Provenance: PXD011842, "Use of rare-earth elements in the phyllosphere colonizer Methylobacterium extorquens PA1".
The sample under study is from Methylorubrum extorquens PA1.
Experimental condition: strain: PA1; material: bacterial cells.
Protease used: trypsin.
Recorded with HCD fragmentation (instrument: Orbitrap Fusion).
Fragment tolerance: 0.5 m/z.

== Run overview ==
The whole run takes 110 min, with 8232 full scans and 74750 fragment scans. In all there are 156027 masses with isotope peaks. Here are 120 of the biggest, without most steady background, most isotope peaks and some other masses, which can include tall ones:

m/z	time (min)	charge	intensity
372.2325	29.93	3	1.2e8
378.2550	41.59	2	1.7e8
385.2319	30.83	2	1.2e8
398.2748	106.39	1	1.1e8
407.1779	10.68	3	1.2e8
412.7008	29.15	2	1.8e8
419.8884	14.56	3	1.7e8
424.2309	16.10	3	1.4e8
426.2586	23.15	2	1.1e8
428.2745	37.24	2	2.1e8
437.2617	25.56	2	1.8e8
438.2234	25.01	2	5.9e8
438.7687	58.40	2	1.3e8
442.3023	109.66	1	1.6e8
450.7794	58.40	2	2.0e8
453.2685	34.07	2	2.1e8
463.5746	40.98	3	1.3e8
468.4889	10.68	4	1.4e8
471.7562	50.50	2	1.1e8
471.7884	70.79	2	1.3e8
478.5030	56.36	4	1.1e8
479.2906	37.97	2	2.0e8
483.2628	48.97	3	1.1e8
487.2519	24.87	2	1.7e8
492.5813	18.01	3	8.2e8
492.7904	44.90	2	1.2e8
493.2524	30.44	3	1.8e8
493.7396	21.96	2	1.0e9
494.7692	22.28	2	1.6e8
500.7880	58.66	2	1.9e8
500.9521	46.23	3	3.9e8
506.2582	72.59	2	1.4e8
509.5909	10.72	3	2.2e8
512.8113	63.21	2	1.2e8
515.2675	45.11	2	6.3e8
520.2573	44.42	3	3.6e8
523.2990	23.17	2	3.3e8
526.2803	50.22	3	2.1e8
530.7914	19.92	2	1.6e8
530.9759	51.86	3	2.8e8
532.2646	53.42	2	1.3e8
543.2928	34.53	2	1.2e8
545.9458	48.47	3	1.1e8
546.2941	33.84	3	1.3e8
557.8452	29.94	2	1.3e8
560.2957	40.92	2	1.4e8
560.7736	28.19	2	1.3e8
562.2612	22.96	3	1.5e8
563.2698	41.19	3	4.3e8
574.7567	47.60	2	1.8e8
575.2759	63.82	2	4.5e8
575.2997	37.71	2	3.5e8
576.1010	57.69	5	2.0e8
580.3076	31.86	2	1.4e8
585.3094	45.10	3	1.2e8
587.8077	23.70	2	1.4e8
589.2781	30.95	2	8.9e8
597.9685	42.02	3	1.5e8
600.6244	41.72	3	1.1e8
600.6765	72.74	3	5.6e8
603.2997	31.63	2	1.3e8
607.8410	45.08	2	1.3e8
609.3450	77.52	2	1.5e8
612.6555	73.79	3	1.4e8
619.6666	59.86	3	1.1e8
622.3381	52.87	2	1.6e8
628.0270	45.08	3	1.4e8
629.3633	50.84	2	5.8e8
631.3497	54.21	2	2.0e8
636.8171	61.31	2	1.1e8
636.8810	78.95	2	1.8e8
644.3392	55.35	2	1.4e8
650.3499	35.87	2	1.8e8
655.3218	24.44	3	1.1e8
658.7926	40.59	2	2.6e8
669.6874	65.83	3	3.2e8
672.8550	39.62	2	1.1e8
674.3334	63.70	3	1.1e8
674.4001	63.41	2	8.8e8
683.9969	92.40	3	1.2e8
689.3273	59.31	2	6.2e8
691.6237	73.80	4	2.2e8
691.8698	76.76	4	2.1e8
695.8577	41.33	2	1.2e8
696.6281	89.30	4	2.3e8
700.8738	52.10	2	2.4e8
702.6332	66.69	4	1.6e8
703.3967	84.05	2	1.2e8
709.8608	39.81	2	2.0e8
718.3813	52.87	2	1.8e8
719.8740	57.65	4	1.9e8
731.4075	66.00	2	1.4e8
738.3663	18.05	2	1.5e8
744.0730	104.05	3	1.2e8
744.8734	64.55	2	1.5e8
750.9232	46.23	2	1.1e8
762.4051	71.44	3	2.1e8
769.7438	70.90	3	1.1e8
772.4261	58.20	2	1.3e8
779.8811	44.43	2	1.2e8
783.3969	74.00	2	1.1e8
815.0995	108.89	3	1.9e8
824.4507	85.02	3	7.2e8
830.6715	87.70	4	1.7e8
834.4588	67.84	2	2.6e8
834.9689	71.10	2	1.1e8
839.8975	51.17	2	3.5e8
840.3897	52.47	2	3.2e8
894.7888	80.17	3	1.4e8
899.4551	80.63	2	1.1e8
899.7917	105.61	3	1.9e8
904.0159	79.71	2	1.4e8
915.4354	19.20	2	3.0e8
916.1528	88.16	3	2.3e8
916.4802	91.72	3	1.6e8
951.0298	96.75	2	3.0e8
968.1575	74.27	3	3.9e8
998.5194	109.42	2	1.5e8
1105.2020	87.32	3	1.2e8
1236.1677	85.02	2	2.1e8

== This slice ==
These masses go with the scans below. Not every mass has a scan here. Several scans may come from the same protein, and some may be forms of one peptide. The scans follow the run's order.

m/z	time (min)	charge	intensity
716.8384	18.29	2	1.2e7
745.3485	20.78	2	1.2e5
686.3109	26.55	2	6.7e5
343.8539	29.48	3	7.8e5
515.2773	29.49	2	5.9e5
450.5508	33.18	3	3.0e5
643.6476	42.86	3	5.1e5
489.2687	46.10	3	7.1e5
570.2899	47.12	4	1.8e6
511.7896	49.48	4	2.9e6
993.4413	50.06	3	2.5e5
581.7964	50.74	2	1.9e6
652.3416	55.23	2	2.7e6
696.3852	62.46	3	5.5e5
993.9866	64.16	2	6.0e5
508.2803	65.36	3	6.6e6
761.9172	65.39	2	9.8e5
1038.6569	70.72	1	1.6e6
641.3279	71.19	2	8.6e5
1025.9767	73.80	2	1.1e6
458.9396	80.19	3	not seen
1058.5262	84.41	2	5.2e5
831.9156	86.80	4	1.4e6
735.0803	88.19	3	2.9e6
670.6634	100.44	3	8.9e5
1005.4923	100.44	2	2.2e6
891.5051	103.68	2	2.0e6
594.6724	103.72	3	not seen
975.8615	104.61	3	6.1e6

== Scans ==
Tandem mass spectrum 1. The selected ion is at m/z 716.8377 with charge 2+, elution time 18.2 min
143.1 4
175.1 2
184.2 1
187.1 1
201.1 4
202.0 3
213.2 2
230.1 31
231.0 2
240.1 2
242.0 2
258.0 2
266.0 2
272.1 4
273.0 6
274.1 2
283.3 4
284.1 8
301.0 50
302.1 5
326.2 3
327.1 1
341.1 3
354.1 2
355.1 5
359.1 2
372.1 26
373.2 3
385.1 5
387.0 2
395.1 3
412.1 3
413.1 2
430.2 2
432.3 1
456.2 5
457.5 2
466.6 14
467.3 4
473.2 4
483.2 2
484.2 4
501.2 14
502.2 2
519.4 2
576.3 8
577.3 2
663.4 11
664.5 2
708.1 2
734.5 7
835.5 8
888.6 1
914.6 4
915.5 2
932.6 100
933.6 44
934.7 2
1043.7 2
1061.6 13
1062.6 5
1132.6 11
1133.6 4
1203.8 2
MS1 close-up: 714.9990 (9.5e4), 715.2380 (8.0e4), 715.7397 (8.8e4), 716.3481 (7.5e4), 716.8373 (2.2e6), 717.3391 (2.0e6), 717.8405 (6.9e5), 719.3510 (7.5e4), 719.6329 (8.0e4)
Marked peaks:
- 432.3: y_4+
- 519.4: y_5+
- 576.3: y_6+
- 663.4: y_7+
- 734.5: y_8+
- 835.5: y_9+
- 932.6: y_10+
- 466.6: y_10++
- 1061.6: y_11+
- 1132.6: y_12+
- 230.1: b_2+
- 301.0: b_3+
- 372.1: b_4+
- 501.2: b_5+
- 1043.7: y_11-H2O+
- 213.2: b_2-NH3+
- 283.3: b_3-H2O+
- 284.1: b_3-NH3+
- 354.1: b_4-H2O+
- 355.1: b_4-NH3+
- 483.2: b_5-H2O+
- 484.2: b_5-NH3+
- 473.2: a_5+
- 373.2: b_4+ 13C
- 502.2: b_5+ 13C
- 577.3: y_6+ 13C
- 664.5: y_7+ 13C
- 933.6: y_10+ 13C
- 1062.6: y_11+ 13C
- 1133.6: y_12+ 13C
Potential peptides:
1) NDAAEPTASGSGTVR (confidence 99%)

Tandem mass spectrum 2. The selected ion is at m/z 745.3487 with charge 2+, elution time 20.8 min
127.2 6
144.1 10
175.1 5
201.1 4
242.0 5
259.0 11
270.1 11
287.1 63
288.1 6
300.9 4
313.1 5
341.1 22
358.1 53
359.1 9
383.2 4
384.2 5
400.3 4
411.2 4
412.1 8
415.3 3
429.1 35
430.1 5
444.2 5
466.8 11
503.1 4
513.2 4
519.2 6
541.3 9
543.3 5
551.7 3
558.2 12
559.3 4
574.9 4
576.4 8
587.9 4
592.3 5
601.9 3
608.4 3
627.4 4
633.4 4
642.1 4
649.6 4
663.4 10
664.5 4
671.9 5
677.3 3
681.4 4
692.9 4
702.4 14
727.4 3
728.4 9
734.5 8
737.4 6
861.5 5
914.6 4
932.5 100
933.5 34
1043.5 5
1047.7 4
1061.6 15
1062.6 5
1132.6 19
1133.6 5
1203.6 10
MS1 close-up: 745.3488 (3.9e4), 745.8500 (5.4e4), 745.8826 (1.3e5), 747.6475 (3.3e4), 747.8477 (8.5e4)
Relative to scan 1, this peptide measures about 57.02 Da heavier. Recurring here: scan 1's y_6+, y_7+, y_8+, y_10+, y_10++, y_11+ and y_12+. Moved by the same mass: that scan's b_2+ to 287.1, b_3+ to 358.1, b_4+ to 429.1, b_5+ to 558.2.
Marked peaks:
- 175.1: y_1+
- 576.4: y_6+
- 663.4: y_7+
- 734.5: y_8+
- 932.5: y_10+
- 466.8: y_10++
- 1061.6: y_11+
- 1132.6: y_12+
- 1203.6: y_13+
- 287.1: b_2+
- 358.1: b_3+
- 429.1: b_4+
- 558.2: b_5+
- 415.3: y_4-NH3+
- 1043.5: y_11-H2O+
- 270.1: b_2-NH3+
- 341.1: b_3-NH3+
- 411.2: b_4-H2O+
- 541.3: b_5-NH3+
- 144.1: a_1+
- 259.0: a_2+
- 627.4: a_6+
- 728.4: a_7+
- 359.1: b_3+ 13C
- 430.1: b_4+ 13C
- 664.5: y_7+ 13C
- 933.5: y_10+ 13C
- 1062.6: y_11+ 13C
- 1133.6: y_12+ 13C
Potential peptides:
1) (cam)-NDAAEPTASGSGTVR (confidence 70%)

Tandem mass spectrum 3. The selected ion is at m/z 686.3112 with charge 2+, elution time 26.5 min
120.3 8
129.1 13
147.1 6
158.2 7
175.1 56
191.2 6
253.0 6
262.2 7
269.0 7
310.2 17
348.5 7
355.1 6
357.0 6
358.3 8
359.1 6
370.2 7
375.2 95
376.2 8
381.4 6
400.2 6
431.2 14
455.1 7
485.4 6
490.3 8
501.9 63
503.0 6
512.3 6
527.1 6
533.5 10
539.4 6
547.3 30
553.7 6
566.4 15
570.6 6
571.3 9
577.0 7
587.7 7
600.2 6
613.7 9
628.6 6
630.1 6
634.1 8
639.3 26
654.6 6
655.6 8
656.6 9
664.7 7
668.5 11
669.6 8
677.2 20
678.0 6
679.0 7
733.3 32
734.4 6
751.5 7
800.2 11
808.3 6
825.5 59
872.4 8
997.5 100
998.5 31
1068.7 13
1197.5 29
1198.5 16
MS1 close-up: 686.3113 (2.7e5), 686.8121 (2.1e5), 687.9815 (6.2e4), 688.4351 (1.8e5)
Marked peaks:
- 175.1: y_1+
- 375.2: y_3+
- 490.3: y_4+
- 547.3: y_5+
- 733.3: y_7+
- 501.9: y_9++
- 566.4: y_10++
- 370.2: b_3+
- 639.3: b_5+
- 825.5: b_7+
- 997.5: b_9+
- 1068.7: b_10+
- 1197.5: b_11+
- 158.2: y_1-NH3+
- 872.4: y_8-NH3+
- 668.5: a_6+
- 677.2: prec-H2O++
- 376.2: y_3+ 13C
- 734.4: y_7+ 13C
- 998.5: b_9+ 13C
- 1198.5: b_11+ 13C
Potential peptides:
1) (pyro)-QEELRGEGDAER (confidence 99%)

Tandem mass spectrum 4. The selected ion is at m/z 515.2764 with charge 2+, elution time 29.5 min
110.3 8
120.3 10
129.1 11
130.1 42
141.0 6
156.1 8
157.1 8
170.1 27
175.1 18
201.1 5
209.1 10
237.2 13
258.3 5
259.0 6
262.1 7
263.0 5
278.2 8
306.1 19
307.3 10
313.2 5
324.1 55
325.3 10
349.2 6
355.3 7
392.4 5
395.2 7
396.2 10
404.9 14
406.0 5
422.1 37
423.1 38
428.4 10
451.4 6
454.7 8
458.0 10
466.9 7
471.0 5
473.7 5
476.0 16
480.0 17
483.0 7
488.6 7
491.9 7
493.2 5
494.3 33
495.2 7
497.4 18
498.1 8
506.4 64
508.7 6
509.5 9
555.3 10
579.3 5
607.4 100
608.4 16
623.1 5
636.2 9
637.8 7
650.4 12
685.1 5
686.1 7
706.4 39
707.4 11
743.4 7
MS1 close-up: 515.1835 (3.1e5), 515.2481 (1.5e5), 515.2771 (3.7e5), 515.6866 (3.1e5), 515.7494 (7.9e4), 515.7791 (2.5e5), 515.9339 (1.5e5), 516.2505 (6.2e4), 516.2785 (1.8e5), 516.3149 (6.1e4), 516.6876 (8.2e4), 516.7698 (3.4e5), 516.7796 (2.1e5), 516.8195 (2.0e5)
Marked peaks:
- 175.1: y_1+
- 494.3: y_4+
- 607.4: y_5+
- 706.4: y_6+
- 422.1: y_7++
- 480.0: y_8++
- 324.1: b_3+
- 428.4: b_8++
- 259.0: y_2-NH3+
- 306.1: b_3-H2O+
- 395.2: a_4+
- 579.3: a_6+
- 423.1: b_4+ or y_3+
- 506.4: prec-H2O++
- 495.2: y_4+ 13C
- 608.4: y_5+ 13C
- 707.4: y_6+ 13C
Potential peptides:
1) ADHVIAFTR (confidence 99%)

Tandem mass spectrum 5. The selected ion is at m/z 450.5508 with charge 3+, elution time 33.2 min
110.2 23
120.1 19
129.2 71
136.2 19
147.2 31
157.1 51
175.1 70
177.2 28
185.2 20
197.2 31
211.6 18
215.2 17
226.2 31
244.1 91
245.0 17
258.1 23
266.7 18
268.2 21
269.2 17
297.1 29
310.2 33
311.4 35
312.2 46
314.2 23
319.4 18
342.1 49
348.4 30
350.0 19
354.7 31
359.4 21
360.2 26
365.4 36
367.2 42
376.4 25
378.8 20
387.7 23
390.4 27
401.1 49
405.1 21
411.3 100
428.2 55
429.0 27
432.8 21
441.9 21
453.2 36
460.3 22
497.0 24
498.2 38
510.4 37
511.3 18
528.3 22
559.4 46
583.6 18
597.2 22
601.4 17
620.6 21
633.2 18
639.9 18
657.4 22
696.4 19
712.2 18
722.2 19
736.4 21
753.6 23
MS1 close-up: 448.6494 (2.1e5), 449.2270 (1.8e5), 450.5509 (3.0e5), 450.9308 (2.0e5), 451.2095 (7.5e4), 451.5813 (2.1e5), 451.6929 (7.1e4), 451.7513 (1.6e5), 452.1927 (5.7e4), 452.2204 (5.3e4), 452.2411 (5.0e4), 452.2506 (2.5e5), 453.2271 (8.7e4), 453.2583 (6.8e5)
Marked peaks:
- 175.1: y_1+
- 312.2: y_2+
- 411.3: y_3+
- 510.4: y_4+
- 753.6: y_6+
- 310.2: b_2+
- 367.2: b_3+
- 498.2: b_4+
- 597.2: b_5+
- 712.2: b_6+
- 157.1: y_1-H2O+
- 736.4: y_6-NH3+
- 110.2: Imm-H
Potential peptides:
1) (carb)-EHGMVDQVVHR (confidence 80%)

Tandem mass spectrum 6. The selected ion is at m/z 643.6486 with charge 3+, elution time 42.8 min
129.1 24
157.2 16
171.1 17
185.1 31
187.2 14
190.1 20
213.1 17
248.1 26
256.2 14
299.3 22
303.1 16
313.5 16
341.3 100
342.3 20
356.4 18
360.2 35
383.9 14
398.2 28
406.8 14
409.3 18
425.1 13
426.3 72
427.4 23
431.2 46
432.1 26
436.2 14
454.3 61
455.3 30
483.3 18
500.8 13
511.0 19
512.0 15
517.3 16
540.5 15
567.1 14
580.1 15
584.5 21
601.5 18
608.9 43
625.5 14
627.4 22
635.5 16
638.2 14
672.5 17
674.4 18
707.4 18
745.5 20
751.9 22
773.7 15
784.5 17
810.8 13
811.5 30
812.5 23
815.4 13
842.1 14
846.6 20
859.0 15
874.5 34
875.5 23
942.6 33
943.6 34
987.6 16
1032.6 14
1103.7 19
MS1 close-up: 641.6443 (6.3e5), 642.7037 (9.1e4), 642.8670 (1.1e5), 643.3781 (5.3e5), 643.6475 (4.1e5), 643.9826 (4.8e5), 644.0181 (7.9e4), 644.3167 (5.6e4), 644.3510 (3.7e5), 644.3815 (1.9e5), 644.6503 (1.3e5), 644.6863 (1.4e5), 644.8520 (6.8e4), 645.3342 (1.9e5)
Marked peaks:
- 248.1: y_2+
- 601.5: y_5+
- 672.5: y_6+
- 773.7: y_7+
- 874.5: y_8+
- 987.6: y_9+
- 811.5: b_7+
- 942.6: b_8+
- 483.3: y_4-NH3+
- 875.5: y_8+ 13C
Potential peptides:
1) ARDWPNAMITTATHDTK (confidence 60%)

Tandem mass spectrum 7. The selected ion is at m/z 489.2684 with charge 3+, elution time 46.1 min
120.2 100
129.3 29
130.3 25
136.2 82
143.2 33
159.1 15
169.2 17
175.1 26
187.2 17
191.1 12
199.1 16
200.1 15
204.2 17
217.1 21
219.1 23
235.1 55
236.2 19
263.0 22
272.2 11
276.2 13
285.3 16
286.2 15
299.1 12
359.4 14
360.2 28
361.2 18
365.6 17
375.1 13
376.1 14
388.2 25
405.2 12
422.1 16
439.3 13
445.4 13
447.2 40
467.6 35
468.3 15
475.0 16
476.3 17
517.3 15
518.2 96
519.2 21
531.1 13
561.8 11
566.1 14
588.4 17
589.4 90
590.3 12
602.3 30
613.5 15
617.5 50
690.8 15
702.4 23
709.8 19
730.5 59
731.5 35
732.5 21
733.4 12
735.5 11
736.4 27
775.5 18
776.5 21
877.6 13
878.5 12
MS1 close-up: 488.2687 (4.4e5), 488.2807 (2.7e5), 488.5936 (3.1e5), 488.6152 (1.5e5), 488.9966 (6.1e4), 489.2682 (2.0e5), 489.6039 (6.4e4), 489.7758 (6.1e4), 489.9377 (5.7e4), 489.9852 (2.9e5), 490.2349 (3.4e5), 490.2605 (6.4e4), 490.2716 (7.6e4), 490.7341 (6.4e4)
Marked peaks:
- 175.1: y_1+
- 360.2: y_4+
- 447.2: y_5+
- 589.4: y_7+
- 736.4: y_8+
- 730.5: b_6+
- 877.6: b_7+
- 439.3: b_7++
- 702.4: a_6+
- 475.0: y_10++ or b_8++
- 518.2: y_6+ or b_4+
- 120.2: Imm-F
- 136.2: Imm-Y
- 590.3: y_7+ 13C
- 731.5: b_6+ 13C
Potential peptides:
1) RTPYVLFAASGGAR (confidence 99%)

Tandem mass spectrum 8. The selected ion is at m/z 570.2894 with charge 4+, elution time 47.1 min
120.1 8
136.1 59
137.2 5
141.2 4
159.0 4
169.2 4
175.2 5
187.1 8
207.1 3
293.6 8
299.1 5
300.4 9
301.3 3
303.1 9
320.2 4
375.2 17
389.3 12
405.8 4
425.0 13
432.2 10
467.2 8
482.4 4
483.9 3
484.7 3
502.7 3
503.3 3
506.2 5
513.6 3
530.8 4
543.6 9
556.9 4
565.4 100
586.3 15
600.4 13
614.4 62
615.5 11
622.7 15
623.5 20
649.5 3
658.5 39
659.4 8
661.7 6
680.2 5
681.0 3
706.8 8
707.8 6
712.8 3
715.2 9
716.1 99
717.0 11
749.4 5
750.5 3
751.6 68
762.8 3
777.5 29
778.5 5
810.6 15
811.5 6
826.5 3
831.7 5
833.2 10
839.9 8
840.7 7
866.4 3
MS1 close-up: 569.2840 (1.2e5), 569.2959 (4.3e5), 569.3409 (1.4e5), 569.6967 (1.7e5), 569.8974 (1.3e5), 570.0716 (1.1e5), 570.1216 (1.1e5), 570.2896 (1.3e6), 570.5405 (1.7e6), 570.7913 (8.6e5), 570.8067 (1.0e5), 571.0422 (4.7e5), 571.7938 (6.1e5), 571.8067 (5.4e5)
Marked peaks:
- 175.2: y_1+
- 303.1: y_3+
- 432.2: y_4+
- 503.3: y_5+
- 600.4: y_6+
- 810.6: y_8+
- 565.4: y_10++
- 658.5: y_12++
- 716.1: y_13++
- 751.6: y_14++
- 833.2: y_15++
- 299.1: b_3+
- 467.2: b_5+
- 614.4: b_6+
- 777.5: b_7+
- 389.3: b_7++
- 425.0: b_8++
- 120.1: Imm-F
- 136.1: Imm-Y
- 615.5: b_6+ 13C
- 778.5: b_7+ 13C
- 811.5: y_8+ 13C
Potential peptides:
1) AARPAFYADADYRPLPAEGAR (confidence 99%)

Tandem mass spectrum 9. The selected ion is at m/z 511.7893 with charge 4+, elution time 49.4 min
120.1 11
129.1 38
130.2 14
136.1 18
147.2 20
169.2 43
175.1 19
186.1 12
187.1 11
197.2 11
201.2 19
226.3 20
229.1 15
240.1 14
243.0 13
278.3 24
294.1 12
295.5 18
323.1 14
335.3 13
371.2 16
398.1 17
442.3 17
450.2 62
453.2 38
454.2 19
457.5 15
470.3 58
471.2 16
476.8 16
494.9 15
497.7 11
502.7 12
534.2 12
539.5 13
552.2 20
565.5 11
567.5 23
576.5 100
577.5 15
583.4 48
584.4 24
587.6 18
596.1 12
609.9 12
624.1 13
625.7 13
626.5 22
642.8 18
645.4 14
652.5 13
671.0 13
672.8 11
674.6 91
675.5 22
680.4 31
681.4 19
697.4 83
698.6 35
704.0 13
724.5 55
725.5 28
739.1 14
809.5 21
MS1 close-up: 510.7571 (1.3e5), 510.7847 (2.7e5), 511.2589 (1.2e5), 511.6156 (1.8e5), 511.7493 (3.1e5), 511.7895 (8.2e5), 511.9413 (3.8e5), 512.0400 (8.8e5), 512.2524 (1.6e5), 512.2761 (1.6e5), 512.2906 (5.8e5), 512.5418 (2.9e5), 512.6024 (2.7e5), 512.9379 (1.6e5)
Marked peaks:
- 147.2: y_1+
- 294.1: y_2+
- 724.5: y_6+
- 576.5: y_10++
- 674.6: y_12++
- 450.2: y_12+++
- 371.2: b_3+
- 186.1: b_3++
- 470.3: b_4+
- 583.4: b_5+
- 697.4: b_6+
- 680.4: b_6-NH3+
- 120.1: Imm-F
- 136.1: Imm-Y
- 471.2: b_4+ 13C
- 584.4: b_5+ 13C
- 698.6: b_6+ 13C
- 725.5: y_6+ 13C
Potential peptides:
1) VRDVLNPVGQNKPGLYFK (confidence 99%)

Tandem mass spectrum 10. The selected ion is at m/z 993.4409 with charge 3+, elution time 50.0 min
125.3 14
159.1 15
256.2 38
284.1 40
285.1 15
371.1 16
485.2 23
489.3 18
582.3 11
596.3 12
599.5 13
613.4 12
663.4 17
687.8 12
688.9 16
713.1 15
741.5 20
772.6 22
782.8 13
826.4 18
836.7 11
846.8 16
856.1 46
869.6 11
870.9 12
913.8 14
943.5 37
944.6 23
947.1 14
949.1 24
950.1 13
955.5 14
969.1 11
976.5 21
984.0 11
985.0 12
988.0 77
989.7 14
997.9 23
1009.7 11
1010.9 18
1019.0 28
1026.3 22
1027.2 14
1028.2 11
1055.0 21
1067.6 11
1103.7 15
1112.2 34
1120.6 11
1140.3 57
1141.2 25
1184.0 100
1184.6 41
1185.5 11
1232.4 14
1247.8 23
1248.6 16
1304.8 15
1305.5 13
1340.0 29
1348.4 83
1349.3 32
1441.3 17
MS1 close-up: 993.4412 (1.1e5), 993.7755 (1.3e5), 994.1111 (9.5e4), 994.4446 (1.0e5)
Marked peaks: no assignments
Potential peptides: no peptide assigned

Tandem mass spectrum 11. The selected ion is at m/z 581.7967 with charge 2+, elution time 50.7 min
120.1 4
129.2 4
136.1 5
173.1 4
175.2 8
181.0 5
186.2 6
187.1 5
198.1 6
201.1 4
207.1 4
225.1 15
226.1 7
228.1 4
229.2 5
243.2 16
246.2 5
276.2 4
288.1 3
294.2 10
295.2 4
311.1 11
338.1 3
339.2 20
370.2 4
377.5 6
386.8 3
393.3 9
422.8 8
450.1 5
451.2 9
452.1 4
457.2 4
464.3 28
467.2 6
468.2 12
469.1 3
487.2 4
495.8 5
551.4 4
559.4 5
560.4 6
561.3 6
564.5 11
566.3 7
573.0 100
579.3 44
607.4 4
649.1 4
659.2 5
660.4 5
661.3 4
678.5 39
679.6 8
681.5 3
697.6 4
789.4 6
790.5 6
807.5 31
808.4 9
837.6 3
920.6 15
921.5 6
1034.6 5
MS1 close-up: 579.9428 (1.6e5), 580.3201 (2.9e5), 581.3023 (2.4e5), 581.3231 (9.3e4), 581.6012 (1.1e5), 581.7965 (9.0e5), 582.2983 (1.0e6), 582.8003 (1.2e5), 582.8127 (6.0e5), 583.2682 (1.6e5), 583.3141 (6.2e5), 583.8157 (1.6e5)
Marked peaks:
- 175.2: y_1+
- 246.2: y_2+
- 393.3: y_3+
- 464.3: y_4+
- 579.3: y_5+
- 678.5: y_6+
- 807.5: y_7+
- 920.6: y_8+
- 1034.6: y_9+
- 243.2: b_2+
- 229.2: y_2-NH3+
- 561.3: y_5-H2O+
- 660.4: y_6-H2O+
- 789.4: y_7-H2O+
- 790.5: y_7-NH3+
- 225.1: b_2-H2O+
- 339.2: b_3-NH3+
- 467.2: b_4-H2O+
- 468.2: b_4-NH3+
- 566.3: b_5-H2O+
- 681.5: b_6-H2O+
- 573.0: prec-H2O++
- 120.1: Imm-F
- 469.1: b_4-NH3+ 13C
- 679.6: y_6+ 13C
- 808.4: y_7+ 13C
- 921.5: y_8+ 13C
Potential peptides:
1) QNLEVDAFAR (confidence 99%)

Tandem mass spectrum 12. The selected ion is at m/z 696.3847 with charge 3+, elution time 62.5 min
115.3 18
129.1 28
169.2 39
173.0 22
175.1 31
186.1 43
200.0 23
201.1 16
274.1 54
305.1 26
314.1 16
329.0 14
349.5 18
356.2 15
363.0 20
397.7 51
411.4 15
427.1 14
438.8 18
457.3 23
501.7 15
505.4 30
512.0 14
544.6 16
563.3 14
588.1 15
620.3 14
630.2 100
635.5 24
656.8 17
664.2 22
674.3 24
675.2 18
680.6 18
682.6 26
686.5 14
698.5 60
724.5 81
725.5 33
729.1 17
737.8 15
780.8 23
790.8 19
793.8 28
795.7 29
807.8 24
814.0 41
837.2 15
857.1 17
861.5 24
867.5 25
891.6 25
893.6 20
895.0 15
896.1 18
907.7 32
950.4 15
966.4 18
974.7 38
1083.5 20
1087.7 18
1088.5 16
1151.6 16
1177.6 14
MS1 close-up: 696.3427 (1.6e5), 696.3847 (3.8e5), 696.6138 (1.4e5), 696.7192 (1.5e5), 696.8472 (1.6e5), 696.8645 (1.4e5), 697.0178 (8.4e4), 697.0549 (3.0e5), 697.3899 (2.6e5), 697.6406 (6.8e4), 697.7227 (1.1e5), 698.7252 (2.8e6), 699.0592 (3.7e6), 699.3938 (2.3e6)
Marked peaks: no assignments
Potential peptides: no confident match

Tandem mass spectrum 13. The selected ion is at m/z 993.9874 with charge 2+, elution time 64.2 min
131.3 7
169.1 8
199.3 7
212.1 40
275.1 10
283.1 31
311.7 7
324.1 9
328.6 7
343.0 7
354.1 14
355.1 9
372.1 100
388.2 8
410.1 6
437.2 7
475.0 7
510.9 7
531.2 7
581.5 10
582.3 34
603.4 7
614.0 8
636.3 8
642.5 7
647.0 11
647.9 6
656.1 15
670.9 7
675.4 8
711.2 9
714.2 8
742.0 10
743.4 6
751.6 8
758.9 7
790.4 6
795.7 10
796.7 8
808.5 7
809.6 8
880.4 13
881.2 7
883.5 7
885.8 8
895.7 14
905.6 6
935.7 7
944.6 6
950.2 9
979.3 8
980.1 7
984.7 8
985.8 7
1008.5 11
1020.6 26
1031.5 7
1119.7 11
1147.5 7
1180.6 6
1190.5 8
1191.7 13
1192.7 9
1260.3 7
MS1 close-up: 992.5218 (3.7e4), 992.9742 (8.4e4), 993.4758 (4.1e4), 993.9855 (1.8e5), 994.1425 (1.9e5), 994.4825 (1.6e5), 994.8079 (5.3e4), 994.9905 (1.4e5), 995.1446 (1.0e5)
Marked peaks:
- 275.1: y_3+
- 372.1: y_4+
- 582.3: y_6+
- 711.2: y_7+
- 808.5: y_8+
- 880.4: b_9+
- 354.1: y_4-H2O+
- 790.4: y_8-H2O+
- 636.3: b_7-H2O+
Potential peptides:
1) TPEPGTAPEPTTPEPLPNAA (confidence 90%)

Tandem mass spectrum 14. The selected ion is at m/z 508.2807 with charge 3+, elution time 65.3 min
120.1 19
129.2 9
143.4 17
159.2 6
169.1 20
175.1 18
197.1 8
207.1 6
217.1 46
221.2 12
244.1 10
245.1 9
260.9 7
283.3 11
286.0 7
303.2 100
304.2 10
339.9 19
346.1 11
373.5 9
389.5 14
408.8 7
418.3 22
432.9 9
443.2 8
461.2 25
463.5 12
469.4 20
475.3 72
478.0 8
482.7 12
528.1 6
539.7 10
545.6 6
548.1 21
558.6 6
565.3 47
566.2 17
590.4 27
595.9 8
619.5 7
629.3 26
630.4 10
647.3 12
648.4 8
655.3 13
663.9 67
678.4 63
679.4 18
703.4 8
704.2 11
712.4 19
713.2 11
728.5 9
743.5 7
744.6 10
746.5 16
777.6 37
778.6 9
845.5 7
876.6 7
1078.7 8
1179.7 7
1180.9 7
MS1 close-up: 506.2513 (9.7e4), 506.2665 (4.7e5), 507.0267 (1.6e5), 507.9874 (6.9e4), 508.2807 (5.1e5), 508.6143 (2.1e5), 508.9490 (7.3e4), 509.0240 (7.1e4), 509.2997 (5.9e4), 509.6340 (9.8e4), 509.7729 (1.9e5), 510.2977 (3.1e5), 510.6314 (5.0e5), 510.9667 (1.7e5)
Marked peaks:
- 175.1: y_1+
- 303.2: y_2+
- 418.3: y_3+
- 565.3: y_4+
- 283.3: y_4++
- 678.4: y_5+
- 339.9: y_5++
- 777.6: y_6+
- 389.5: y_6++
- 876.6: y_7+
- 482.7: y_8++
- 1078.7: y_9+
- 1179.7: y_10+
- 590.4: y_10++
- 663.9: y_11++
- 443.2: y_11+++
- 712.4: y_12++
- 475.3: y_12+++
- 197.1: b_2+
- 647.3: b_6+
- 746.5: b_7+
- 845.5: b_8+
- 703.4: y_12-H2O++
- 629.3: b_6-H2O+
- 120.1: Imm-F
- 566.2: y_4+ 13C
- 630.4: b_6-H2O+ 13C
- 679.4: y_5+ 13C
- 778.6: y_6+ 13C
Potential peptides:
1) VPFTDSVVLFDKR (confidence 99%)

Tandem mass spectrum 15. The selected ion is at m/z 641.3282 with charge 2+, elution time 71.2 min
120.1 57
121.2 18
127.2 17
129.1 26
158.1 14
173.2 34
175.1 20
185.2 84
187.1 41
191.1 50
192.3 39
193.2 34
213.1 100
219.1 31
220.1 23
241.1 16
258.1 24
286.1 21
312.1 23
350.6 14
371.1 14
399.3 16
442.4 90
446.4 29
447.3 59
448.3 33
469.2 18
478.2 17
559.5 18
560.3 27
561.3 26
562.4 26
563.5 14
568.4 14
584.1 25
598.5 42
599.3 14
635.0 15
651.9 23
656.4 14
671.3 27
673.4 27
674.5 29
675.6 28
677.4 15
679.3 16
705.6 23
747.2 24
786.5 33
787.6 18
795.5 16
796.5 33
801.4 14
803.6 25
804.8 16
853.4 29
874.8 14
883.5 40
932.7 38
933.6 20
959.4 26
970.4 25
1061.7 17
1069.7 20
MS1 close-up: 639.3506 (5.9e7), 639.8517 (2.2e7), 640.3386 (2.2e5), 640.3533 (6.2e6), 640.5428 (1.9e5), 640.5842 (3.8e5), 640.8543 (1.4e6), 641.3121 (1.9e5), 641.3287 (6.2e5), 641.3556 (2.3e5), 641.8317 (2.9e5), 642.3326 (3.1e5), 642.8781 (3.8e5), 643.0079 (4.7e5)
Marked peaks:
- 175.1: y_1+
- 469.2: y_3+
- 671.3: y_5+
- 786.5: y_6+
- 883.5: y_7+
- 442.4: y_7++
- 970.4: y_8+
- 1069.7: y_9+
- 213.1: b_2+
- 312.1: b_3+
- 399.3: b_4+
- 158.1: y_1-NH3+
- 478.2: b_5-H2O+
- 795.5: b_8-H2O+
- 185.2: a_2+
- 120.1: Imm-F
- 787.6: y_6+ 13C
Potential peptides:
1) LVVSPN(deam)SDFFR (confidence 98%)

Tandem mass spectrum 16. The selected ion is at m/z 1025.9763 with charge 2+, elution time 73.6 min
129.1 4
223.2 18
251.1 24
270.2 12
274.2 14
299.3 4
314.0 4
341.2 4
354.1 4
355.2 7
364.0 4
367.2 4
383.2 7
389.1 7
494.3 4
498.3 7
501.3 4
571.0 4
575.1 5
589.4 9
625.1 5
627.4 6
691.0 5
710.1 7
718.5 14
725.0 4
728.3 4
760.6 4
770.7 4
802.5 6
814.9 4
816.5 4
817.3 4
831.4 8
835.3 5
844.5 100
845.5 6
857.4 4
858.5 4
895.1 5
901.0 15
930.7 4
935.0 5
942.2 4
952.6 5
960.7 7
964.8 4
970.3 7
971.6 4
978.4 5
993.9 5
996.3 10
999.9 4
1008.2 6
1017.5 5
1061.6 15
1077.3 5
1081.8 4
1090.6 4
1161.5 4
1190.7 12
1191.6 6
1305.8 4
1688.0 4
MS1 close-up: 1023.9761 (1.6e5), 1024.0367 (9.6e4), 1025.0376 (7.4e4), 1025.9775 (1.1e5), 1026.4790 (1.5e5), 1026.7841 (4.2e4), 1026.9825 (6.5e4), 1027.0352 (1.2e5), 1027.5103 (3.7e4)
Marked peaks:
- 274.2: y_2+
- 389.1: y_3+
- 589.4: y_5+
- 831.4: y_7+
- 960.7: y_8+
- 1061.6: y_9+
- 1190.7: y_10+
- 710.1: y_12++
- 1688.0: y_15+
- 844.5: y_15++
- 901.0: y_16++
- 251.1: b_2+
- 728.3: b_7-H2O+
- 223.2: a_2+
- 718.5: y_6+ or a_7+
- 1191.6: y_10+ 13C
Potential peptides:
1) SYLPGDLDETEIEAEDVR (confidence 99%)

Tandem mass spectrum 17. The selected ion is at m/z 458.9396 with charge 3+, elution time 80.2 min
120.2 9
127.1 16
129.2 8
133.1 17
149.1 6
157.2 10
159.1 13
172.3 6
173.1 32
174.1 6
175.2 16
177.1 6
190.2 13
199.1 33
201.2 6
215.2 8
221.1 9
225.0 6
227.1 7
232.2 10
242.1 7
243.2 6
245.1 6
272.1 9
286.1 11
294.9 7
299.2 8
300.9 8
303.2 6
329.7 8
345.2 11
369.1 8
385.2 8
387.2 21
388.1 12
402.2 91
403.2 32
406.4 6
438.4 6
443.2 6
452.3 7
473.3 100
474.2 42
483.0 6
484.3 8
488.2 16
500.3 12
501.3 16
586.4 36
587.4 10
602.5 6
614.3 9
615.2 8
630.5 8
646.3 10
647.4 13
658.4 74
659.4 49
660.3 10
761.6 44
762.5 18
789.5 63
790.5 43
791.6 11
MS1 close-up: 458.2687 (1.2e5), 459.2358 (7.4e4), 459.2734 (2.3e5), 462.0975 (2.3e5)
Marked peaks:
- 175.2: y_1+
- 232.2: y_2+
- 345.2: y_3+
- 173.1: y_3++
- 402.2: y_4+
- 473.3: y_5+
- 586.4: y_6+
- 488.2: b_4+
- 658.4: b_6+
- 329.7: b_6++
- 789.5: b_7+
- 385.2: y_4-NH3+
- 129.2: a_1+
- 242.1: a_2+
- 120.2: Imm-F
- 403.2: y_4+ 13C
- 474.2: y_5+ 13C
- 587.4: y_6+ 13C
Potential peptides:
1) RLAFLGMIAGLGR (confidence 99%)

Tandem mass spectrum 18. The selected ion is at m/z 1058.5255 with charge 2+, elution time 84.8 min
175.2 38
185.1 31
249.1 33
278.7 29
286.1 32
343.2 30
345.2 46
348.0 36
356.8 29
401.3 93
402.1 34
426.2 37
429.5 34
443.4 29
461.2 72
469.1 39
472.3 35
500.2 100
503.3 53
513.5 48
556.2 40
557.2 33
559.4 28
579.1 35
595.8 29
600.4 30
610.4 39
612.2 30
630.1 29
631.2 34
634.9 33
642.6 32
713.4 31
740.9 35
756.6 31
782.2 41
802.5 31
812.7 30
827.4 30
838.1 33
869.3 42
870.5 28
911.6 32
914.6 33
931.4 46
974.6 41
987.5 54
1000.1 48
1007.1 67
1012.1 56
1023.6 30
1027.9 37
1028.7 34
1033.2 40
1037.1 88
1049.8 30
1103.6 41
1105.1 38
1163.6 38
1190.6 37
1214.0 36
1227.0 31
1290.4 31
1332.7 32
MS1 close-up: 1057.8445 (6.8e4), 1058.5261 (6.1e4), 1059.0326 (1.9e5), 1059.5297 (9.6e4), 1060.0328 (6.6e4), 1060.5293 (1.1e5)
Marked peaks:
- 175.2: y_1+
- 345.2: y_3+
- 630.1: y_6+
- 802.5: y_8+
- 931.4: y_9+
- 1103.6: y_11+
- 286.1: b_2+
- 401.3: b_3+
- 500.2: b_4+
- 713.4: b_7+
- 443.4: y_4-NH3+
- 612.2: y_6-H2O+
- 402.1: b_3+ 13C
Potential peptides:
1) WVDVVGGGEITAEGDGLDLGR picked at isotope +1 (confidence 99%)

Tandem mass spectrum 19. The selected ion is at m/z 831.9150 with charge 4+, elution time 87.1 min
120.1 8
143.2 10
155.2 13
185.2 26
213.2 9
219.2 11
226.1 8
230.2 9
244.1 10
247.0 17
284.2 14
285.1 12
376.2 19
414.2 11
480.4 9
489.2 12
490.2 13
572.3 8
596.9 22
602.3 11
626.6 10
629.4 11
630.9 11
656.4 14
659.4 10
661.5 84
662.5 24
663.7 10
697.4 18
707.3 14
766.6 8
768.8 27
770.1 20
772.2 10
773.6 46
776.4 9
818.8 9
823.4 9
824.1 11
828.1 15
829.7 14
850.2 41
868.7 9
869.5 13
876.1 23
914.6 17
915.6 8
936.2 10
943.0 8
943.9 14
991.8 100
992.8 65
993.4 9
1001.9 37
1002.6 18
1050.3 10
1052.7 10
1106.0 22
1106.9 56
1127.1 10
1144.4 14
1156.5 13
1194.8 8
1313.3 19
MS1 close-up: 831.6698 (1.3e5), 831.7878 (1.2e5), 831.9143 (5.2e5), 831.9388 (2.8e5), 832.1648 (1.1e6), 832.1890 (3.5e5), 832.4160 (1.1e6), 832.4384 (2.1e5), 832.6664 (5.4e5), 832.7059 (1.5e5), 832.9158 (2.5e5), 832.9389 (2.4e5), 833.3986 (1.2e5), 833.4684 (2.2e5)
Marked peaks:
- 629.4: y_6+
- 766.6: y_7+
- 850.2: y_15++
- 914.6: y_16++
- 943.0: y_17++
- 991.8: y_18++
- 661.5: y_18+++
- 1106.0: y_21++
- 247.0: b_2+
- 376.2: b_3+
- 489.2: b_4+
- 602.3: b_5+
- 659.4: b_6+
- 869.5: b_8-NH3+
- 219.2: a_2+
- 120.1: Imm-F
Potential peptides:
1) FVELLGLNEVGGDPGEYGLDAEHFHALQAAR (confidence 99%)

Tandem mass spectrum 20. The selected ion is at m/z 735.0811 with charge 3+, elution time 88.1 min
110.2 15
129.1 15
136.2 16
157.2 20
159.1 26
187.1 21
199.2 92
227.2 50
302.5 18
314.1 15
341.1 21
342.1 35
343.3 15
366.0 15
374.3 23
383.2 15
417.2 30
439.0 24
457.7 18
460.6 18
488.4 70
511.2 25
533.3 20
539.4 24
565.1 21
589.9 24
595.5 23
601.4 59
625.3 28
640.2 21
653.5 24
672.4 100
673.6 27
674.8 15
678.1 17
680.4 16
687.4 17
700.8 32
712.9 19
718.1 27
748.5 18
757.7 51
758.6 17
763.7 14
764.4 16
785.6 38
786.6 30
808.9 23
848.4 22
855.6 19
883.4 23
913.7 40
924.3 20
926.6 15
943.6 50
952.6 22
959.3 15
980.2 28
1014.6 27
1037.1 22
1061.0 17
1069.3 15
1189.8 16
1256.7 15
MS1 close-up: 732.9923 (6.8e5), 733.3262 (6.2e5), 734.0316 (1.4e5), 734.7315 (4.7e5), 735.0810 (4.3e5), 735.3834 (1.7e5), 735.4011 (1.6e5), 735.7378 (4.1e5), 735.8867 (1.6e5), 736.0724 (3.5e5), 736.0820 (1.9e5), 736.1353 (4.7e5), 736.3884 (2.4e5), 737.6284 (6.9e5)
Marked peaks:
- 417.2: y_3+
- 488.4: y_4+
- 601.4: y_5+
- 672.4: y_6+
- 785.6: y_7+
- 943.6: y_9+
- 1014.6: y_10+
- 227.2: b_2+
- 680.4: b_6+
- 1189.8: b_10+
- 595.5: b_10++
- 157.2: y_1-H2O+
- 926.6: y_9-NH3+
- 980.2: y_18-H2O++
- 757.7: b_14-H2O++
- 199.2: a_2+
- 136.2: Imm-Y
- 673.6: y_6+ 13C
Potential peptides:
1) IIDPLKFYQAAGTIALANQR (confidence 99%)

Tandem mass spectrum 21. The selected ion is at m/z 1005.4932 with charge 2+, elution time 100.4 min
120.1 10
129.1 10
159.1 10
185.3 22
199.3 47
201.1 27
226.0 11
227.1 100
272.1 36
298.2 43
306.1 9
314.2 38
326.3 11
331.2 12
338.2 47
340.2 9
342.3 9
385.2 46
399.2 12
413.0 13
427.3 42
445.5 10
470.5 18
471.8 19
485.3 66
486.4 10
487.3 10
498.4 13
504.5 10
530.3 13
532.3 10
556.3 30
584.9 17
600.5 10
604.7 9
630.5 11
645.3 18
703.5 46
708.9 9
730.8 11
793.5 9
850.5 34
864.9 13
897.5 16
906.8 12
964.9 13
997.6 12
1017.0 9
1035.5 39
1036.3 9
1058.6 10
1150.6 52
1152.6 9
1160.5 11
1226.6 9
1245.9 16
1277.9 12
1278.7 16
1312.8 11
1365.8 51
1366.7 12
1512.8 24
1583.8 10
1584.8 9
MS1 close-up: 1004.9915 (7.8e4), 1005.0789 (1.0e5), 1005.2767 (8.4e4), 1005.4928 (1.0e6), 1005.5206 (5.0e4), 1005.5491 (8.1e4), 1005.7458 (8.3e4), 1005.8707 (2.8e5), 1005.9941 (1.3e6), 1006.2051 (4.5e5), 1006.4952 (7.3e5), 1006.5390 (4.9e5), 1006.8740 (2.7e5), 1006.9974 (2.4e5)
Marked peaks:
- 338.2: y_2+
- 485.3: y_3+
- 556.3: y_4+
- 703.5: y_5+
- 850.5: y_6+
- 1035.5: y_8+
- 1150.6: y_9+
- 1278.7: y_10+
- 1365.8: y_11+
- 1512.8: y_12+
- 1583.8: y_13+
- 227.1: b_2+
- 298.2: b_3+
- 427.3: b_4+
- 498.4: b_5+
- 645.3: b_6+
- 1160.5: b_11+
- 199.3: a_2+
- 399.2: a_4+
- 470.5: a_5+
- 120.1: Imm-F
- 486.4: y_3+ 13C
- 1366.7: y_11+ 13C
- 1584.8: y_13+ 13C
Potential peptides:
1) ILAEAFSQDANFFAFYR (confidence 99%)

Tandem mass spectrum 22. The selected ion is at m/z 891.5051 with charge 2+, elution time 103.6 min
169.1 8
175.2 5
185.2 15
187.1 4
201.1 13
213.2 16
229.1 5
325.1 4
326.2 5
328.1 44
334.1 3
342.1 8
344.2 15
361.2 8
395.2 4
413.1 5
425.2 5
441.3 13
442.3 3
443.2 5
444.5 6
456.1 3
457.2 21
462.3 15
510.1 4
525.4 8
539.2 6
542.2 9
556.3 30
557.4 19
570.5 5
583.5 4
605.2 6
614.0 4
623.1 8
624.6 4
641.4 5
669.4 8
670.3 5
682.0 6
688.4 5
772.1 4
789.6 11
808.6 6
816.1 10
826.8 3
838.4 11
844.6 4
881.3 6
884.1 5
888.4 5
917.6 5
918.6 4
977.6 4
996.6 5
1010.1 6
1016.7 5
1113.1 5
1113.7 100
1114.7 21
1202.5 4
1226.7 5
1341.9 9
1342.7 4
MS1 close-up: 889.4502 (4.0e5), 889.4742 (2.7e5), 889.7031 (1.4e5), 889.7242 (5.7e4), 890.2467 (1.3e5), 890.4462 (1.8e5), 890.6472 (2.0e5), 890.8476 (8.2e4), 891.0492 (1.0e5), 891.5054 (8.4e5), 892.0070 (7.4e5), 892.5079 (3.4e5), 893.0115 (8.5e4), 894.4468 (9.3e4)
Marked peaks:
- 175.2: y_1+
- 361.2: y_3+
- 462.3: y_4+
- 688.4: y_6+
- 789.6: y_7+
- 917.6: y_8+
- 1016.7: y_9+
- 1113.7: y_10+
- 1226.7: y_11+
- 614.0: y_11++
- 1341.9: y_12+
- 213.2: b_2+
- 328.1: b_3+
- 441.3: b_4+
- 556.3: b_5+
- 669.4: b_6+
- 344.2: y_3-NH3+
- 185.2: a_2+
- 641.4: a_6+
- 442.3: b_4+ 13C
- 670.3: b_6+ 13C
- 1114.7: y_10+ 13C
- 1342.7: y_12+ 13C
Potential peptides:
1) VLDLDLPVQTLLTADR (confidence 99%)

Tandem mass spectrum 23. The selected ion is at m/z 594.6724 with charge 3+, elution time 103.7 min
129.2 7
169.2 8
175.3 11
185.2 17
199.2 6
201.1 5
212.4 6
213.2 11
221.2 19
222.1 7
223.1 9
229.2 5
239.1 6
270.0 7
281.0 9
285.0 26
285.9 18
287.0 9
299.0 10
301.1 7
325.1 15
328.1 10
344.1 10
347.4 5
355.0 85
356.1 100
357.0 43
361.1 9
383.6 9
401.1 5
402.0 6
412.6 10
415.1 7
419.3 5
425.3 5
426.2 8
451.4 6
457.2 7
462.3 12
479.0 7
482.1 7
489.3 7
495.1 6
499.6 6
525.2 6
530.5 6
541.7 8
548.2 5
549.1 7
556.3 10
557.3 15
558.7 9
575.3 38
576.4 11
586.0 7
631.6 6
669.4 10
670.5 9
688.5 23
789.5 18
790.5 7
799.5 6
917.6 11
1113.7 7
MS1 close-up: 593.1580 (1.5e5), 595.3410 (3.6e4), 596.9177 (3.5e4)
Same neutral mass as scan 22, at another charge and at about the same time. Shared peaks include scan 22's b_6+, y_1+, y_3+, y_4+, y_6+, y_7+, y_8+ and y_10+.
Marked peaks:
- 175.3: y_1+
- 361.1: y_3+
- 462.3: y_4+
- 575.3: y_5+
- 688.5: y_6+
- 789.5: y_7+
- 917.6: y_8+
- 1113.7: y_10+
- 213.2: b_2+
- 328.1: b_3+
- 221.2: b_4++
- 556.3: b_5+
- 669.4: b_6+
- 185.2: a_2+
- 557.3: y_10++ or y_5-H2O+
- 576.4: y_5+ 13C
- 790.5: y_7+ 13C
Potential peptides:
1) VLDLDLPVQTLLTADR (confidence 99%)

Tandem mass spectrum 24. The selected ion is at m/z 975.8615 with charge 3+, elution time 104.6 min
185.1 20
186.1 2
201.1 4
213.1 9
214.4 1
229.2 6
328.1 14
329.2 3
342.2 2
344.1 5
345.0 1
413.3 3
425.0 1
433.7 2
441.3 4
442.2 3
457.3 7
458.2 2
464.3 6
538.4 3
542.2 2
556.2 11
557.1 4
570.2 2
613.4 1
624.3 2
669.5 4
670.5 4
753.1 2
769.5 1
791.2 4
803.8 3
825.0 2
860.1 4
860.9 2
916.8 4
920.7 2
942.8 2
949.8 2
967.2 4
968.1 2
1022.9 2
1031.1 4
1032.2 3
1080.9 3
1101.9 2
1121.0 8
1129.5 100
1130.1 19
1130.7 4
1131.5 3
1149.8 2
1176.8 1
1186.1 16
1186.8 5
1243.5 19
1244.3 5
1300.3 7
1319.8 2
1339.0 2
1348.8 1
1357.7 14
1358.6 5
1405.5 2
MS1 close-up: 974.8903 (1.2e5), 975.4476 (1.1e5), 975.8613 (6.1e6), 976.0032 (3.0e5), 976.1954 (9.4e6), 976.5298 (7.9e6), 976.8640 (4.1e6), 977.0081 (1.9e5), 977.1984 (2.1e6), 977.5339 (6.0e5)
Relative to scan 22, this peptide measures about 1143.57 Da heavier. Shared peaks include scan 22's b_2+, b_3+, b_4+, b_5+ and b_6+. Shifted by that mass, divided by the ion's charge: scan 22's y_11++ to 1186.1 (y_21++ here).
Marked peaks:
- 464.3: y_4+
- 860.1: y_15++
- 967.2: y_17++
- 1031.1: y_18++
- 1080.9: y_19++
- 1129.5: y_20++
- 1186.1: y_21++
- 1243.5: y_22++
- 213.1: b_2+
- 328.1: b_3+
- 441.3: b_4+
- 556.2: b_5+
- 669.5: b_6+
- 229.2: y_2-NH3+
- 538.4: b_5-H2O+
- 185.1: a_2+
- 413.3: a_4+
- 557.1: b_5+ 13C
Potential peptides:
1) VLDLDLPVQTLLTADRQNLEVDAFAR (confidence 99%)

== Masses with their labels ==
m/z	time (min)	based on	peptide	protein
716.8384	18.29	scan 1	NDAAEPTASGSGTVR	Protein HflC (A0A1S1P5Q4)
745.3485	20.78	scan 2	(cam)-NDAAEPTASGSGTVR (uncertain)	Protein HflC (A0A1S1P5Q4), if the peptide is right
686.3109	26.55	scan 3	(pyro)-QEELRGEGDAER	Protein HflC (A0A1S1P5Q4)
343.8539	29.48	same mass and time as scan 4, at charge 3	ADHVIAFTR	4-alpha-glucanotransferase (A0AAX3W919)
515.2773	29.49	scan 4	ADHVIAFTR	4-alpha-glucanotransferase (A0AAX3W919)
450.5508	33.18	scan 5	(carb)-EHGMVDQVVHR (uncertain)	accD, if the peptide is right
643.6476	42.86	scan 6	ARDWPNAMITTATHDTK (uncertain)	4-alpha-glucanotransferase (A0AAX3W919), if the peptide is right
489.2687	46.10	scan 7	RTPYVLFAASGGAR	accD
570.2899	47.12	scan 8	AARPAFYADADYRPLPAEGAR	4-alpha-glucanotransferase (A0AAX3W919)
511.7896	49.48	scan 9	VRDVLNPVGQNKPGLYFK	Protein HflC (A0A1S1P5Q4)
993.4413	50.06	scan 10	unknown	-
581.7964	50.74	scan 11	QNLEVDAFAR	Protein HflC (A0A1S1P5Q4)
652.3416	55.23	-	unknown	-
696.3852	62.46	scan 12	unknown	-
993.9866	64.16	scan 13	TPEPGTAPEPTTPEPLPNAA	accD
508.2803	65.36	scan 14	VPFTDSVVLFDKR	Protein HflC (A0A1S1P5Q4)
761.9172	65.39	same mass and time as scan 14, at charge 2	VPFTDSVVLFDKR	Protein HflC (A0A1S1P5Q4)
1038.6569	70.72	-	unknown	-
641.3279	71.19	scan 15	LVVSPN(deam)SDFFR	Protein HflC (A0A1S1P5Q4)
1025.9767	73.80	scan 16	SYLPGDLDETEIEAEDVR	4-alpha-glucanotransferase (A0AAX3W919)
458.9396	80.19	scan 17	RLAFLGMIAGLGR	4-alpha-glucanotransferase (A0AAX3W919)
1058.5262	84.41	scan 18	WVDVVGGGEITAEGDGLDLGR picked at isotope +1	4-alpha-glucanotransferase (A0AAX3W919)
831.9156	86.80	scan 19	FVELLGLNEVGGDPGEYGLDAEHFHALQAAR	4-alpha-glucanotransferase (A0AAX3W919)
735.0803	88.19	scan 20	IIDPLKFYQAAGTIALANQR	Protein HflC (A0A1S1P5Q4)
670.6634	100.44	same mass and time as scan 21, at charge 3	ILAEAFSQDANFFAFYR	Protein HflC (A0A1S1P5Q4)
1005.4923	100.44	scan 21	ILAEAFSQDANFFAFYR	Protein HflC (A0A1S1P5Q4)
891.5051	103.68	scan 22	VLDLDLPVQTLLTADR	Protein HflC (A0A1S1P5Q4)
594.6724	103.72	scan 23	VLDLDLPVQTLLTADR	Protein HflC (A0A1S1P5Q4)
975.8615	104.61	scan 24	VLDLDLPVQTLLTADRQNLEVDAFAR	Protein HflC (A0A1S1P5Q4)

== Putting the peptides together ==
- Scans 1, 3, 9, 11, 14, 15, 20, 21, 22, 23 and 24: 10 peptides of Protein HflC (BK022_00530, A0A1S1P5Q4, Methylorubrum extorquens). These scans cover residues 42-98, 101-120, 231-242, 245-261, 277-287 and 302-316 of its 316 residues. Scan 2 may belong here too.
- Scans 4, 8, 16, 17, 18 and 19: 6 peptides of 4-alpha-glucanotransferase (KEC54_15260, A0AAX3W919, Methylorubrum extorquens). These scans cover residues 1186-1203, 1275-1305, 1453-1465, 1538-1567 and 1612-1632 of its 1646 residues. Scan 6 may belong here too.
- Scans 7 and 13: 2 peptides of Acetyl-coenzyme A carboxylase carboxyl transferase subunit beta (accD, A9VWE8, Methylorubrum extorquens). These scans cover residues 158-171 and 288-307 of its 307 residues. Scan 5 may belong here too.